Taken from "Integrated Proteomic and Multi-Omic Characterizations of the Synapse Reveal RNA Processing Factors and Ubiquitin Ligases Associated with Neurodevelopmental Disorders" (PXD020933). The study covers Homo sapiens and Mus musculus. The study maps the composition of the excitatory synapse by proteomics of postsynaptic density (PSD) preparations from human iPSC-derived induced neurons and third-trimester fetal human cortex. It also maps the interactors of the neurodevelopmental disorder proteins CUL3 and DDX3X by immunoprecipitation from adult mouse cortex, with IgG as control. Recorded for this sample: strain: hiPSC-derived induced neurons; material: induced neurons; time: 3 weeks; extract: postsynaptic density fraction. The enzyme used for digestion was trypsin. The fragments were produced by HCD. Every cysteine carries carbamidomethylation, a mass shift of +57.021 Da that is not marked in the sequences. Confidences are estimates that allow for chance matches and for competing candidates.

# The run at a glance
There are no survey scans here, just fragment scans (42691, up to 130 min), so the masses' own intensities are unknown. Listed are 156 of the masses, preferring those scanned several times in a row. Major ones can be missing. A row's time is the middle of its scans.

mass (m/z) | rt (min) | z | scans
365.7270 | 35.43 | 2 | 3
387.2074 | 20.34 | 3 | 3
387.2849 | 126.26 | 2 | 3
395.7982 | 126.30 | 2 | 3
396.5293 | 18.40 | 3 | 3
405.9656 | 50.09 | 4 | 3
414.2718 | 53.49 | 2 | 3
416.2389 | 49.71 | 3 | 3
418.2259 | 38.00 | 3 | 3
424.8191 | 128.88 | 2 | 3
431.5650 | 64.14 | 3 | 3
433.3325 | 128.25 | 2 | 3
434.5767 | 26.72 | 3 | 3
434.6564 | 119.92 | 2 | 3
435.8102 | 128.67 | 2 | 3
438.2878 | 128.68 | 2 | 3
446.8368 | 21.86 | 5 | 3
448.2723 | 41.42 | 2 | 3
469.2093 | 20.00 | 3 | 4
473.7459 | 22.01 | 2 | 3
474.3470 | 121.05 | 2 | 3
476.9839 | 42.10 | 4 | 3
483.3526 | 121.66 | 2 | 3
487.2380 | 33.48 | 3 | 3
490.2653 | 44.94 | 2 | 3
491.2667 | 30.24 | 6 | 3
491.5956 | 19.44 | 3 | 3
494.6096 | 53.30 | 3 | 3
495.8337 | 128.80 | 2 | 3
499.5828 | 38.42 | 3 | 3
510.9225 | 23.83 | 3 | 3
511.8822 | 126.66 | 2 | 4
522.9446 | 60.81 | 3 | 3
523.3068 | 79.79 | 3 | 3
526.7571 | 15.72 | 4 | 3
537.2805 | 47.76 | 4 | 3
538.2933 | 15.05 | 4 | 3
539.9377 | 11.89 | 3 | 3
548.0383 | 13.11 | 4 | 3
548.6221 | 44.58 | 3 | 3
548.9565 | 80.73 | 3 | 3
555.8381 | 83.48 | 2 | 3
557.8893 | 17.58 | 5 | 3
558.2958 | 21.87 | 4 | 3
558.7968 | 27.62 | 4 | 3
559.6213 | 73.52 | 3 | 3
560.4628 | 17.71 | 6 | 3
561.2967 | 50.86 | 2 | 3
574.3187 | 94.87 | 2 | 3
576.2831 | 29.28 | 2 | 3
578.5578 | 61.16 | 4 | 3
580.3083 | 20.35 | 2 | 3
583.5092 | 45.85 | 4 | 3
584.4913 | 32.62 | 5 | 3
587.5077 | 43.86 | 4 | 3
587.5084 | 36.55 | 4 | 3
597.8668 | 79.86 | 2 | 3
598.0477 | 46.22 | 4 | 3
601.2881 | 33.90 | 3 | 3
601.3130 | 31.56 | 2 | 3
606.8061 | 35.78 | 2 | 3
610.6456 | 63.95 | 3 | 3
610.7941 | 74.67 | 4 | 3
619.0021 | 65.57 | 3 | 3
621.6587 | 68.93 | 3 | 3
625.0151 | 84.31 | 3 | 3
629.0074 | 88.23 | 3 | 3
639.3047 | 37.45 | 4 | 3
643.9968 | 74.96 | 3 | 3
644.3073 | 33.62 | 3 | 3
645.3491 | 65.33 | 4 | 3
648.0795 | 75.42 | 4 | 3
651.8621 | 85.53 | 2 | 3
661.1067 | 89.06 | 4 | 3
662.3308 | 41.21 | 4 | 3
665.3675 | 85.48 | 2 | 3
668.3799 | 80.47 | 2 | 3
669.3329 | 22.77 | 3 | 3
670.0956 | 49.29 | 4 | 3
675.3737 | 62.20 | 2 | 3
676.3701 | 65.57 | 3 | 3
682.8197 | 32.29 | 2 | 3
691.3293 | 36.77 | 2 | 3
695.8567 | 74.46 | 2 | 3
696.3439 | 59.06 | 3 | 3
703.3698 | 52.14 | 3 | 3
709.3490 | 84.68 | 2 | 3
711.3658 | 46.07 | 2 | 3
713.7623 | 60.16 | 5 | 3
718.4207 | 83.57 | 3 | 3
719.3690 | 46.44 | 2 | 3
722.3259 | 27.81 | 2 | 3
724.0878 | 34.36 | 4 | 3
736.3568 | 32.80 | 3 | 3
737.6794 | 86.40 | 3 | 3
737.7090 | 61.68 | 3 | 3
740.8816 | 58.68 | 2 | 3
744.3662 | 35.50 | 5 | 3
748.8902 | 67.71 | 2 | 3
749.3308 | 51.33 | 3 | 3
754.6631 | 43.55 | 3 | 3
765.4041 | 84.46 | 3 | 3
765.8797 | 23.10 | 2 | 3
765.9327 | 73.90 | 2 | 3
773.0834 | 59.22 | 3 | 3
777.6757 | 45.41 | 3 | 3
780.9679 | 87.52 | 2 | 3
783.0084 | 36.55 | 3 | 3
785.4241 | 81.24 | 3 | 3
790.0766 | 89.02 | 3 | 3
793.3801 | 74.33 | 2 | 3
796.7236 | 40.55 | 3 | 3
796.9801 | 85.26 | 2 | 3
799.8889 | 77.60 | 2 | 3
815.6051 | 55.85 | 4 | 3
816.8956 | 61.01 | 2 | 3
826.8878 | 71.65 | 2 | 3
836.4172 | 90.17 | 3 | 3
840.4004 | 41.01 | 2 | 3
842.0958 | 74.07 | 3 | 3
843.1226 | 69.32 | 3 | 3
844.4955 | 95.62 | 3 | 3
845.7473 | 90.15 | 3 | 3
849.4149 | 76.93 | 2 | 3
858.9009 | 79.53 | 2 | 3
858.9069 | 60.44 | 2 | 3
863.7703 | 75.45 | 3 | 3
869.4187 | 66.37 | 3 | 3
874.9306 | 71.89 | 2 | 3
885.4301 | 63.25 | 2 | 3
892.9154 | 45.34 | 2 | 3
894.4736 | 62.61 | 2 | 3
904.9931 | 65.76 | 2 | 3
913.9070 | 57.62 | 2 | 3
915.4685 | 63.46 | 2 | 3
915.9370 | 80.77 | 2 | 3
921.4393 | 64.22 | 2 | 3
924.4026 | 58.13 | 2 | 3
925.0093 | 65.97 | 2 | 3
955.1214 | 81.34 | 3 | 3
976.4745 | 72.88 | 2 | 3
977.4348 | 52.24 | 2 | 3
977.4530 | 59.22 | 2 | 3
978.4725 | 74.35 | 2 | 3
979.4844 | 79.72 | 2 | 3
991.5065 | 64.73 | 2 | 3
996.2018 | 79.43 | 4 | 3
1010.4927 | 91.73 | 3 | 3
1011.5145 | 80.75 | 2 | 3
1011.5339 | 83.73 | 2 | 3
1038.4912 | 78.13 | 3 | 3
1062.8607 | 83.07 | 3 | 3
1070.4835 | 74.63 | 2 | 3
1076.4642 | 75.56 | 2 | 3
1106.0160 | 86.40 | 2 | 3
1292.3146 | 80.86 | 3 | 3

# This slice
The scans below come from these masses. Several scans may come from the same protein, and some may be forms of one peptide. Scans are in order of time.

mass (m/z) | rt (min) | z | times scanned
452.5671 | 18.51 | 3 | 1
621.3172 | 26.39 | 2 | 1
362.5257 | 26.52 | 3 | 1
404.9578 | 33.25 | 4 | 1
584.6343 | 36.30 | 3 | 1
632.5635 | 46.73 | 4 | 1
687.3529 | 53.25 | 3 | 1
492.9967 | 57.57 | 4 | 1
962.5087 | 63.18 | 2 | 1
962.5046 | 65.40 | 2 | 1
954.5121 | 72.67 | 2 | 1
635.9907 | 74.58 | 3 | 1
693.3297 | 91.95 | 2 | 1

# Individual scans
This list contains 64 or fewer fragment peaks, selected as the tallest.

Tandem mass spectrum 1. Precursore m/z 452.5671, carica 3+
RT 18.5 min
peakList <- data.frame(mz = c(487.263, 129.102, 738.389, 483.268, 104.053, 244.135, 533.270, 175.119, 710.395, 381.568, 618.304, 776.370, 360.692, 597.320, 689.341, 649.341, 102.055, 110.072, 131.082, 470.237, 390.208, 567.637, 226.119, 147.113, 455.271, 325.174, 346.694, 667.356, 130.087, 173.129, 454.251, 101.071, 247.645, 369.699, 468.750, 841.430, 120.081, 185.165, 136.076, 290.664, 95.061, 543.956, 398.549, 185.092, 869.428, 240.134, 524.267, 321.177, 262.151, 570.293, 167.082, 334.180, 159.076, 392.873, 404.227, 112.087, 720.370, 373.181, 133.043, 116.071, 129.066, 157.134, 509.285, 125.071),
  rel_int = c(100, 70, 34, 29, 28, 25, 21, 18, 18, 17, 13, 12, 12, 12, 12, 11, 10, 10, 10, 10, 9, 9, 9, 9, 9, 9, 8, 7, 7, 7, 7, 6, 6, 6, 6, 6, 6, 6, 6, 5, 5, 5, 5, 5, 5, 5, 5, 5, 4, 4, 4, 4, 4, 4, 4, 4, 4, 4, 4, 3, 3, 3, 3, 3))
Identified fragments: 175.12 is y1, 262.15 is y2, 390.21 is y3, 487.26 is y4, 244.14 is y4 2+, 618.30 is y5, 689.34 is y6, 776.37 is y7, 483.27 is b5, 290.66 is b6 2+, 667.36 is b7, 334.18 is b7 2+, 738.39 is b8, 369.70 is b8 2+, 869.43 is b9, 373.18 is y3-NH3, 470.24 is y4-NH3, 649.34 is b7-H2O, 325.17 is b7-H2O 2+, 360.69 is b8-H2O 2+, 455.27 is a5, 710.40 is a8, 841.43 is a9, 131.08 is internal-SA-CO, 159.08 is internal-SA, 167.08 is internal-PS-H2O, 185.09 is internal-PS, 226.12 is internal-PQ, 101.07 is imm(Q), 104.05 is imm(M), 112.09 is imm(R-NH3)
First choice: TRGPAPSAMPQSR
Chance of being right: 0.99
Protein: Spectrin beta chain, non-erythrocytic 2 (SPTBN2, O15020)

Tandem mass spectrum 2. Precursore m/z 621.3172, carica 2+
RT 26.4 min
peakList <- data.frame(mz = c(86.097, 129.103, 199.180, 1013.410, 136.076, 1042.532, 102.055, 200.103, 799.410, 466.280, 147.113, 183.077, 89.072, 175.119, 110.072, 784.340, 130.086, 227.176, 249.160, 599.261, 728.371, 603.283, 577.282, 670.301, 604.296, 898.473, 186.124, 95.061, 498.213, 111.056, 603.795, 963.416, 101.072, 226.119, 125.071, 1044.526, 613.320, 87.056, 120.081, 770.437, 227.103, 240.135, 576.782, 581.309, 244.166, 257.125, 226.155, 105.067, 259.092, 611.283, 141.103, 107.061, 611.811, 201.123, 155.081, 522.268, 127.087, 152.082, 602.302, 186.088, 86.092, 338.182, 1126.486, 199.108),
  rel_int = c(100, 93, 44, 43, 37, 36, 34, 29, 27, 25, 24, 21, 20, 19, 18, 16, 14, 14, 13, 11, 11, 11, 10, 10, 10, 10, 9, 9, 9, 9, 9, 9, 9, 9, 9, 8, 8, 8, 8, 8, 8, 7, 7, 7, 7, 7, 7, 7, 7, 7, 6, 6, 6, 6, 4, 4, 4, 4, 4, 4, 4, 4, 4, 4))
Identified fragments: 147.11 is y1, 466.28 is y3, 581.31 is y4, 728.37 is y5, 799.41 is y6, 898.47 is y7, 1042.53 is y9, 200.10 is b2, 257.13 is b3, 129.10 is y1-H2O, 130.09 is y1-NH3, 577.28 is y10-NH3 2+, 183.08 is b2-NH3, 101.07 is imm(Q), 120.08 is imm(F), 136.08 is imm(Y)
First choice: AQGSVAFDYRK
Chance of being right: 0.99
Protein: Spectrin beta chain, non-erythrocytic 2 (SPTBN2, O15020)

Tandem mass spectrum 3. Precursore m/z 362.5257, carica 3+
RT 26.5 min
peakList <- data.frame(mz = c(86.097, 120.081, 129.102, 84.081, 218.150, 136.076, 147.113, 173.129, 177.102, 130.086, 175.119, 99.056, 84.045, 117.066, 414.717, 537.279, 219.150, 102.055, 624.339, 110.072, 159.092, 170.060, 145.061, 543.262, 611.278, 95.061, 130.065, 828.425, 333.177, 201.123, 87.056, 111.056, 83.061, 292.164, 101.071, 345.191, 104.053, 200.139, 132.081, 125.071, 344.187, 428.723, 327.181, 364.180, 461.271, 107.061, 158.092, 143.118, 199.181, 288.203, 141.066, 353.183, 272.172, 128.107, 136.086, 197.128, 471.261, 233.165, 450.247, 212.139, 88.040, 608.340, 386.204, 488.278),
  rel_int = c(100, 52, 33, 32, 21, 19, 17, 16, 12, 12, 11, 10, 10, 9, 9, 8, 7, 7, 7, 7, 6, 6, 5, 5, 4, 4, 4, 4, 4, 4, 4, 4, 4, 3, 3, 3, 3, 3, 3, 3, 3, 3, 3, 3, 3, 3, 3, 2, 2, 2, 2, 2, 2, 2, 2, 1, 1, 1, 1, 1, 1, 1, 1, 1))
Identified fragments: 147.11 is y1, 218.15 is y2, 333.18 is y3, 461.27 is y4, 624.34 is y5, 386.20 is y6 2+, 828.43 is y7, 414.72 is y7 2+, 471.26 is y8 2+, 145.06 is b2, 129.10 is y1-H2O, 130.09 is y1-NH3, 200.14 is y2-H2O, 201.12 is y2-NH3, 117.07 is a2, 292.16 is internal-YK, 84.08 is imm(K-NH3), 86.10 is imm(L/I), 88.04 is imm(D), 120.08 is imm(F), 136.08 is imm(Y)
First choice: GSLGFYKDAK
Chance of being right: 0.99
Protein: Spectrin beta chain, non-erythrocytic 2 (SPTBN2, O15020)

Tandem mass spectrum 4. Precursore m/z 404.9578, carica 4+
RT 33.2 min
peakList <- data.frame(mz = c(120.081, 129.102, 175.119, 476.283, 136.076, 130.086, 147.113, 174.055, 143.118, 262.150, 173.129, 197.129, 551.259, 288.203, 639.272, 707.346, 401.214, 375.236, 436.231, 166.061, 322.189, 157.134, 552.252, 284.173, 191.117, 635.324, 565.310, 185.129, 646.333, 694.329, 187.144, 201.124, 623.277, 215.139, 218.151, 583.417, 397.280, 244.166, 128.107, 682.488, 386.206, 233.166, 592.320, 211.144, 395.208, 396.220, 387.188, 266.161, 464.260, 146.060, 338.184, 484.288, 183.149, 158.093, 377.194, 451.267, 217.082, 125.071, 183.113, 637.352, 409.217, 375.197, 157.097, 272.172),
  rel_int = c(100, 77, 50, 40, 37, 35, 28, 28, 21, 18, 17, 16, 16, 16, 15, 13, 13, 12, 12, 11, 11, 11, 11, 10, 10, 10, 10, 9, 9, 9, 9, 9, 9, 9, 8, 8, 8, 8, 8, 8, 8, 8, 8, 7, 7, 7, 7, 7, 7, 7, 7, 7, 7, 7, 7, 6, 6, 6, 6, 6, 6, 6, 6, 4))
Identified fragments: 147.11 is y1, 284.17 is y2, 484.29 is y4, 266.16 is b2, 395.21 is b3, 129.10 is y1-H2O, 130.09 is y1-NH3, 125.07 is b2-NH3 2+, 377.19 is b3-H2O, 338.18 is internal-TVH, 120.08 is imm(F)
First choice: KHEVFETDFTVHK
Chance of being right: 0.90
Protein: Spectrin alpha chain, non-erythrocytic 1 (Sptan1, B2RXX6, Mus musculus)

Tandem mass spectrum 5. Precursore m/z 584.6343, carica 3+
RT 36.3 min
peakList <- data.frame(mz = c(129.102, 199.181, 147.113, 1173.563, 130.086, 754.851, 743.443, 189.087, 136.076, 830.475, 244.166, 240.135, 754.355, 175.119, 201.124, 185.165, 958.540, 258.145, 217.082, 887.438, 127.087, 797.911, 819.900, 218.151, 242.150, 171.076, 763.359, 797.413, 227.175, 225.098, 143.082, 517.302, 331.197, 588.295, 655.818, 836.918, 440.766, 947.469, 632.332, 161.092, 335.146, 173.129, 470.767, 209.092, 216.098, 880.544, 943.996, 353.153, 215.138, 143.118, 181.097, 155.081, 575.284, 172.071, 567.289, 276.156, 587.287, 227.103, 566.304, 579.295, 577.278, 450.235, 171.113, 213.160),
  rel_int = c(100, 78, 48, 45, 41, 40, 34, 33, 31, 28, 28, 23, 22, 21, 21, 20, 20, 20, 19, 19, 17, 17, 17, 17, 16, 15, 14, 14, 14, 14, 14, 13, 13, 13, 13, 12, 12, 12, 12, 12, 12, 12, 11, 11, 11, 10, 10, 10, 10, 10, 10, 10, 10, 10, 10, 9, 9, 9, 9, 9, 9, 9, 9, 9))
Identified fragments: 147.11 is y1, 276.16 is y2, 947.47 is y8, 1173.56 is y10, 587.29 is y10 2+, 655.82 is y11 2+, 763.36 is y13 2+, 819.90 is y14 2+, 227.18 is b2, 129.10 is y1-H2O, 130.09 is y1-NH3, 258.15 is y2-H2O, 754.36 is y13-H2O 2+, 754.85 is y13-NH3 2+, 199.18 is a2
First choice: LIQSHPES[+27.9949]AEDLKEK
Chance of being right: 0.85
Alternatives: another sequence or form [0.15]
Protein: Spectrin alpha chain, non-erythrocytic 1 (Sptan1, P16546, Mus musculus)

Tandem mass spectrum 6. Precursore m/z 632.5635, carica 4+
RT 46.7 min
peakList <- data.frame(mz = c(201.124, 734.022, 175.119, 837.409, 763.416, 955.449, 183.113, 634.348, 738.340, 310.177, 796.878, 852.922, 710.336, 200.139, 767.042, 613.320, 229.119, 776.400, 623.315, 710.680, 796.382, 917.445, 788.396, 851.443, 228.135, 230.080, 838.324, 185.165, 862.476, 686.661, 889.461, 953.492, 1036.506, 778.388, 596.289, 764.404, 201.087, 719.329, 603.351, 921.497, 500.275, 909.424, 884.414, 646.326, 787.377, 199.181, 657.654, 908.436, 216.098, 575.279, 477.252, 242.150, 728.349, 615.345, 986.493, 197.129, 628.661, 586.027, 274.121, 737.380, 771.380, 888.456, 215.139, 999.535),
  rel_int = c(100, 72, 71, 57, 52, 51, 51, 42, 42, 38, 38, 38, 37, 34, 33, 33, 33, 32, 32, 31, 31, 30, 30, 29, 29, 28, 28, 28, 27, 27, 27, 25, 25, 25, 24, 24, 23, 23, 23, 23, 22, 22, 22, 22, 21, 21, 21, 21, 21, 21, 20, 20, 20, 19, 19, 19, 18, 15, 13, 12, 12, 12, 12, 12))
Identified fragments: 763.42 is y6, 862.48 is y7, 999.54 is y8, 500.28 is y8 2+, 646.33 is y10 2+, 796.38 is y13 2+, 852.92 is y14 2+, 917.45 is y15 2+, 657.65 is y16 3+, 686.66 is y17 3+, 710.34 is y18 3+, 734.02 is y19 3+, 767.04 is y20 3+, 229.12 is b2, 787.38 is y13-H2O 2+, 908.44 is y15-H2O 2+, 310.18 is b3-H2O, 201.12 is a2, 242.15 is internal-VAA, 796.88 is y13 2+ isotope
First choice: EVVAASHELGQDYEHVTMLRDK
Chance of being right: 0.99
Protein: Spectrin beta chain, non-erythrocytic 2 (SPTBN2, O15020)

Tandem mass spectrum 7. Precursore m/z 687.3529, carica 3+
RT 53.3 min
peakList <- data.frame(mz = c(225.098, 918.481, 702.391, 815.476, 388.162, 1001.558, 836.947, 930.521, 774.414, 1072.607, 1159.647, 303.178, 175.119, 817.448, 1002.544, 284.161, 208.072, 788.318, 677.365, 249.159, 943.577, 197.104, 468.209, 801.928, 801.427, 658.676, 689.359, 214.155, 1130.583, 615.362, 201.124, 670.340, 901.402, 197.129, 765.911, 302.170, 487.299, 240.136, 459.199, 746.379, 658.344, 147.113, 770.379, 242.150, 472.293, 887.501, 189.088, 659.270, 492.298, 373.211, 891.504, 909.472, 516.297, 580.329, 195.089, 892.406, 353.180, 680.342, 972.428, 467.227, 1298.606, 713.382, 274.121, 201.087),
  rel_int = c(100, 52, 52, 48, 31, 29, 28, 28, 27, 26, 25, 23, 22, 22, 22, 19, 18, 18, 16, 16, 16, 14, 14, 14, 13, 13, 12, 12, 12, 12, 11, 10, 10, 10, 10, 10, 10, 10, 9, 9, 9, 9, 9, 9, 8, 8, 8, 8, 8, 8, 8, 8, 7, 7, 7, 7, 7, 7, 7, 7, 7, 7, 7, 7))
Identified fragments: 175.12 is y1, 487.30 is y4, 615.36 is y5, 702.39 is y6, 815.48 is y7, 943.58 is y8, 472.29 is y8 2+, 1072.61 is y9, 1159.65 is y10, 580.33 is y10 2+, 765.91 is y13 2+, 801.43 is y14 2+, 836.95 is y15 2+, 918.48 is y16 2+, 658.34 is y17 3+, 225.10 is b2, 388.16 is b3, 459.20 is b4, 788.32 is b7, 901.40 is b8, 909.47 is y16-H2O 2+, 197.10 is a2, 201.09 is internal-AE, 201.12 is internal-IS, 214.16 is internal-QL-CO, 242.15 is internal-QL, 658.68 is y17 3+ isotope, 801.93 is y14 2+ isotope
First choice: SHYAAEEISEKLSQLQAR
Chance of being right: 0.99
Protein: Spectrin beta chain, non-erythrocytic 2 (SPTBN2, O15020)

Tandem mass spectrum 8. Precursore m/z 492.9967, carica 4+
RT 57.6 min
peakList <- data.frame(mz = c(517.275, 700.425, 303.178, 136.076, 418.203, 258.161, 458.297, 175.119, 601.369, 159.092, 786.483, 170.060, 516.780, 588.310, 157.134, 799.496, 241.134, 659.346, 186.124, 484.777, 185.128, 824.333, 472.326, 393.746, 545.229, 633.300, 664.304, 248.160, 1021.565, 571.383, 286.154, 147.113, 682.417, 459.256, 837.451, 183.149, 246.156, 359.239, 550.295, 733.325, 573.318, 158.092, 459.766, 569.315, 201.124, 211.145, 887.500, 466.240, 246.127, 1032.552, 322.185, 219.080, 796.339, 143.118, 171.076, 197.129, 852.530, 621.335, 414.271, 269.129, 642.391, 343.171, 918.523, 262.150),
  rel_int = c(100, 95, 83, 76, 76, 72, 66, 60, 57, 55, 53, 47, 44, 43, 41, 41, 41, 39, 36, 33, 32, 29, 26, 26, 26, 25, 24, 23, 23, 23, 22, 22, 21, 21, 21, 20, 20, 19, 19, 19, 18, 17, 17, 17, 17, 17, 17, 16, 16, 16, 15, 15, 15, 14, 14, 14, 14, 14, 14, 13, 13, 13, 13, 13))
Identified fragments: 175.12 is y1, 246.16 is y2, 359.24 is y3, 472.33 is y4, 601.37 is y5, 786.48 is y7, 393.75 is y7 2+, 1032.55 is y9, 516.78 is y9 2+, 573.32 is y10 2+, 343.17 is b3, 664.30 is b6, 824.33 is b7, 158.09 is y1-NH3, 796.34 is a7
First choice: ADRFSSCIDMGKELLAR
Chance of being right: 0.99
Protein: Spectrin beta chain, non-erythrocytic 2 (SPTBN2, O15020)
Likely co-fragmented peptide: LASTLVHLGEYQAAVDGAR (4+), giving 185.13 is b2, 303.18 is y3, 418.20 is y4, 517.28 is y5, 588.31 is y6, 659.35 is y7, 1021.57 is b10

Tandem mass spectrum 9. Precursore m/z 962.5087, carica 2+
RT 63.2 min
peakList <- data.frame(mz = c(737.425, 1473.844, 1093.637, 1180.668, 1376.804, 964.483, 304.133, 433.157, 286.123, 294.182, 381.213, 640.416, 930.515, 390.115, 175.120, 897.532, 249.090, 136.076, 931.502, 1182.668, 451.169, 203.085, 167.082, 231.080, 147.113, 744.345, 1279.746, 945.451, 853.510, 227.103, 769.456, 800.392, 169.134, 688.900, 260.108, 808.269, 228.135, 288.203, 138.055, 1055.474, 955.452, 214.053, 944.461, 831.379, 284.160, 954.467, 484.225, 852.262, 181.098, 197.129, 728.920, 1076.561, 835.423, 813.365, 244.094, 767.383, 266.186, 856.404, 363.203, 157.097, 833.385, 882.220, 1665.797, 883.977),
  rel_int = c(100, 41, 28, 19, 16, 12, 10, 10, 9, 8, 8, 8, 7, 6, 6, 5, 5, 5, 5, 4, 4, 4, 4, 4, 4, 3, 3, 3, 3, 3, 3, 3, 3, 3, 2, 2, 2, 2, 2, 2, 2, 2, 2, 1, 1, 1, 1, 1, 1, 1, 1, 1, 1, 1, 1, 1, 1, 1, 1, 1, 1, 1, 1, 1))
Identified fragments: 175.12 is y1, 288.20 is y2, 640.42 is y6, 769.46 is y7, 1093.64 is y11, 1180.67 is y12, 1279.75 is y13, 1376.80 is y14, 688.90 is y14 2+, 1473.84 is y15, 737.43 is y15 2+, 203.09 is b2, 304.13 is b3, 451.17 is b4, 744.35 is b7, 831.38 is b8, 728.92 is y15-NH3 2+, 286.12 is b3-H2O, 433.16 is b4-H2O, 484.23 is b5-CH4SO, 813.37 is b8-H2O, 157.10 is internal-VG, 169.13 is internal-PV-CO, 197.13 is internal-PV, 228.14 is internal-VGA, 231.08 is internal-TM[+15.9949]-H2O, 249.09 is internal-TM[+15.9949], 284.16 is internal-PVS, 294.18 is internal-PPV, 381.21 is internal-PPVS
First choice: AMTM[+15.9949]PPVSPVGAEGPVVLR
Chance of being right: 0.99
Protein: Spectrin beta chain, non-erythrocytic 2 (SPTBN2, O15020)

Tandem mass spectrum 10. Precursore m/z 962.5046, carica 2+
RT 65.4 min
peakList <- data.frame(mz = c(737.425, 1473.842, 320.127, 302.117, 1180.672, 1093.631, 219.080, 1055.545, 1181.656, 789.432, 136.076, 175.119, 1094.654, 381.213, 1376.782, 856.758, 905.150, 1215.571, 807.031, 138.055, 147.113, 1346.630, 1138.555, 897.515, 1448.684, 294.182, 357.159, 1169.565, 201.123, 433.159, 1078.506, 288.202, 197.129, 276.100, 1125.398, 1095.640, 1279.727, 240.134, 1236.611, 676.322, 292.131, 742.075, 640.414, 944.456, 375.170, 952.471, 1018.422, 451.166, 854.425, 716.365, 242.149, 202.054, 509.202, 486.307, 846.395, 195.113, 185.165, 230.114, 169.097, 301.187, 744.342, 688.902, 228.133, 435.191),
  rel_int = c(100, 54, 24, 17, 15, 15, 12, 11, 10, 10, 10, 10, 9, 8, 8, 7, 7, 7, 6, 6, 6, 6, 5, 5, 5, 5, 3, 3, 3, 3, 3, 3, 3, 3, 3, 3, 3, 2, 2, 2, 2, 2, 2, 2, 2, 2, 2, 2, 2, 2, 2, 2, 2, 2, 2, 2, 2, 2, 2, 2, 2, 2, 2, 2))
The same precursor as scan 9, but 2 min later. A modification may sit on another residue here, which would move the fragments between the two sites. The peaks in common include scan 9's y6, y11, y12, y13, y14, y14 2+, y15 and y15 2+.
Identified fragments: 175.12 is y1, 288.20 is y2, 640.41 is y6, 897.52 is y9, 1093.63 is y11, 1180.67 is y12, 1279.73 is y13, 1376.78 is y14, 688.90 is y14 2+, 1473.84 is y15, 737.43 is y15 2+, 219.08 is b2, 320.13 is b3, 451.17 is b4, 744.34 is b7, 302.12 is b3-H2O, 433.16 is b4-H2O, 292.13 is a3, 195.11 is internal-PP, 197.13 is internal-PV, 228.13 is internal-VGA, 294.18 is internal-PPV, 381.21 is internal-PPVS
First choice: AM[+15.9949]TMPPVSPVGAEGPVVLR
Chance of being right: 0.99
Protein: Spectrin beta chain, non-erythrocytic 2 (SPTBN2, O15020)

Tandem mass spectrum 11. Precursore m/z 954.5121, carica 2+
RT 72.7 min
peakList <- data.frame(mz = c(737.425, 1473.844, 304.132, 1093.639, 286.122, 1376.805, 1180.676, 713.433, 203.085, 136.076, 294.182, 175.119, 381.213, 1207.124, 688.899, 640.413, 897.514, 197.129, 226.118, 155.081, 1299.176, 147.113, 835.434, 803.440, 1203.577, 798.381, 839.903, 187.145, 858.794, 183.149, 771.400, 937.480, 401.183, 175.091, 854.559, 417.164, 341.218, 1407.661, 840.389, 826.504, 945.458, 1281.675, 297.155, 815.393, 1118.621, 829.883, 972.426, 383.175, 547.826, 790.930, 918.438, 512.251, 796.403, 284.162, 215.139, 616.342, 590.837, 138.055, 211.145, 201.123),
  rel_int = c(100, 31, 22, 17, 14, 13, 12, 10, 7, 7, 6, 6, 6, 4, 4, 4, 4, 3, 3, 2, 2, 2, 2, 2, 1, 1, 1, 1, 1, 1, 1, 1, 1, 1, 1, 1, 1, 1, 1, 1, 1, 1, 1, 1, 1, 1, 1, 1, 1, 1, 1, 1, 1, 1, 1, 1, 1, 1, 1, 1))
Relative to scan 10, the neutral mass is about 15.98 Da lighter. Recurring here: that scan's y1, y6, y9, y11, y12, y14 2+, y15 and y15 2+.
Identified fragments: 175.12 is y1, 640.41 is y6, 897.51 is y9, 1093.64 is y11, 1180.68 is y12, 590.84 is y12 2+, 688.90 is y14 2+, 1473.84 is y15, 737.43 is y15 2+, 203.09 is b2, 304.13 is b3, 286.12 is b3-H2O, 417.16 is b4-H2O, 175.09 is a2, 155.08 is internal-GP, 197.13 is internal-PV, 284.16 is internal-PVS, 294.18 is internal-PPV, 381.21 is internal-PPVS
First choice: AMTMPPVSPVGAEGPVVLR
Chance of being right: 0.99
Protein: Spectrin beta chain, non-erythrocytic 2 (SPTBN2, O15020)

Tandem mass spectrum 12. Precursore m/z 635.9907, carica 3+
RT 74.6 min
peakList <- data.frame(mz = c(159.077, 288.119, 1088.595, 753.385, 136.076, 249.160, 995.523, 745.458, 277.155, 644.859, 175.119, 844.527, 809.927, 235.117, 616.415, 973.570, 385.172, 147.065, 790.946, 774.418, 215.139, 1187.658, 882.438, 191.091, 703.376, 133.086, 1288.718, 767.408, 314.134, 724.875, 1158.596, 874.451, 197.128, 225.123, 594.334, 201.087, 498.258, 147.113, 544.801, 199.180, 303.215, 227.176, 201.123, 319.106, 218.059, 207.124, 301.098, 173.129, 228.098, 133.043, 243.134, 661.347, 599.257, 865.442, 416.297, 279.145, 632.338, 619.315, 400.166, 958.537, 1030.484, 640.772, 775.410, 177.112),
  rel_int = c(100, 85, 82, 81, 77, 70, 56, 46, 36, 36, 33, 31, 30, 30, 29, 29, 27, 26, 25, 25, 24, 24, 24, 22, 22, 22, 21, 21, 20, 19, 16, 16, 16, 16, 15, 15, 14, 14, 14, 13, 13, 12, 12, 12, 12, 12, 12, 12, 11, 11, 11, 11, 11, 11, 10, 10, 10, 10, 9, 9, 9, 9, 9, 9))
Identified fragments: 175.12 is y1, 303.22 is y2, 416.30 is y3, 616.42 is y5, 745.46 is y6, 844.53 is y7, 973.57 is y8, 1088.60 is y9, 544.80 is y9 2+, 1187.66 is y10, 594.33 is y10 2+, 1288.72 is y11, 644.86 is y11 2+, 724.88 is y12 2+, 753.39 is y13 2+, 809.93 is y14 2+, 874.45 is y15 2+, 159.08 is b2, 288.12 is b3, 865.44 is y15-H2O 2+, 173.13 is internal-TV-CO, 199.18 is internal-LI-CO, 201.09 is internal-AE, 201.12 is internal-TV, 215.14 is internal-EL-CO, 218.06 is internal-GC, 225.12 is internal-EL-H2O, 227.18 is internal-LI, 243.13 is internal-EL, 301.10 is internal-GCT-H2O, 319.11 is internal-GCT, 133.04 is imm(C(cam))
First choice: SAELGCTVDEVESLIKR
Chance of being right: 0.99
Protein: Spectrin beta chain, non-erythrocytic 2 (SPTBN2, O15020)

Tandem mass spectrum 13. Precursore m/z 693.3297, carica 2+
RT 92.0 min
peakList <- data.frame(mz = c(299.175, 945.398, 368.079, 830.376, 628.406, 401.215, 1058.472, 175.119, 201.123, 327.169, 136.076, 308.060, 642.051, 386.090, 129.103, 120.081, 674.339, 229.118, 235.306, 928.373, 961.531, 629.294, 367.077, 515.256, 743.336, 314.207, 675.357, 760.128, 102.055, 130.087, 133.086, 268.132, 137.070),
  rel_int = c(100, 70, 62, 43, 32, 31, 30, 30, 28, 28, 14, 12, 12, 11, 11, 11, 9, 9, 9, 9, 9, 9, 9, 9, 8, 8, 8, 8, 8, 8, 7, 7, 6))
Identified fragments: -
First choice: no peptide assigned

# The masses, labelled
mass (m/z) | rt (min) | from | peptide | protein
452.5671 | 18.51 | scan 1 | TRGPAPSAMPQSR | SPTBN2
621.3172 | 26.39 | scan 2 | AQGSVAFDYRK | SPTBN2
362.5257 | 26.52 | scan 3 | GSLGFYKDAK | SPTBN2
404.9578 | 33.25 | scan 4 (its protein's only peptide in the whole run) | KHEVFETDFTVHK | Sptan1 (rests on one peptide)
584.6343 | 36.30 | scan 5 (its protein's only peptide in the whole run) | LIQSHPES[+27.9949]AEDLKEK | Sptan1 (rests on one peptide)
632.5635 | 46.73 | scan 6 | EVVAASHELGQDYEHVTMLRDK | SPTBN2
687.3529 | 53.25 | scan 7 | SHYAAEEISEKLSQLQAR | SPTBN2
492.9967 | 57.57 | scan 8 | ADRFSSCIDMGKELLAR | SPTBN2
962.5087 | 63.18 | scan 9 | AMTM[+15.9949]PPVSPVGAEGPVVLR | SPTBN2
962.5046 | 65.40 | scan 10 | AM[+15.9949]TMPPVSPVGAEGPVVLR | SPTBN2
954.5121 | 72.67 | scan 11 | AMTMPPVSPVGAEGPVVLR | SPTBN2
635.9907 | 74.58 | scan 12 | SAELGCTVDEVESLIKR | SPTBN2
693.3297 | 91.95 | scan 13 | unknown | -

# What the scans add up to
- Scans 1, 2, 3, 6, 7, 8, 9, 10, 11 and 12: 8 peptides of Spectrin beta chain, non-erythrocytic 2 (SPTBN2, O15020). These scans cover residues 1714-1735, 1960-1994, 2038-2054, 2186-2198, 2253-2262, 2281-2291 and 2352-2370 of its 2390 residues.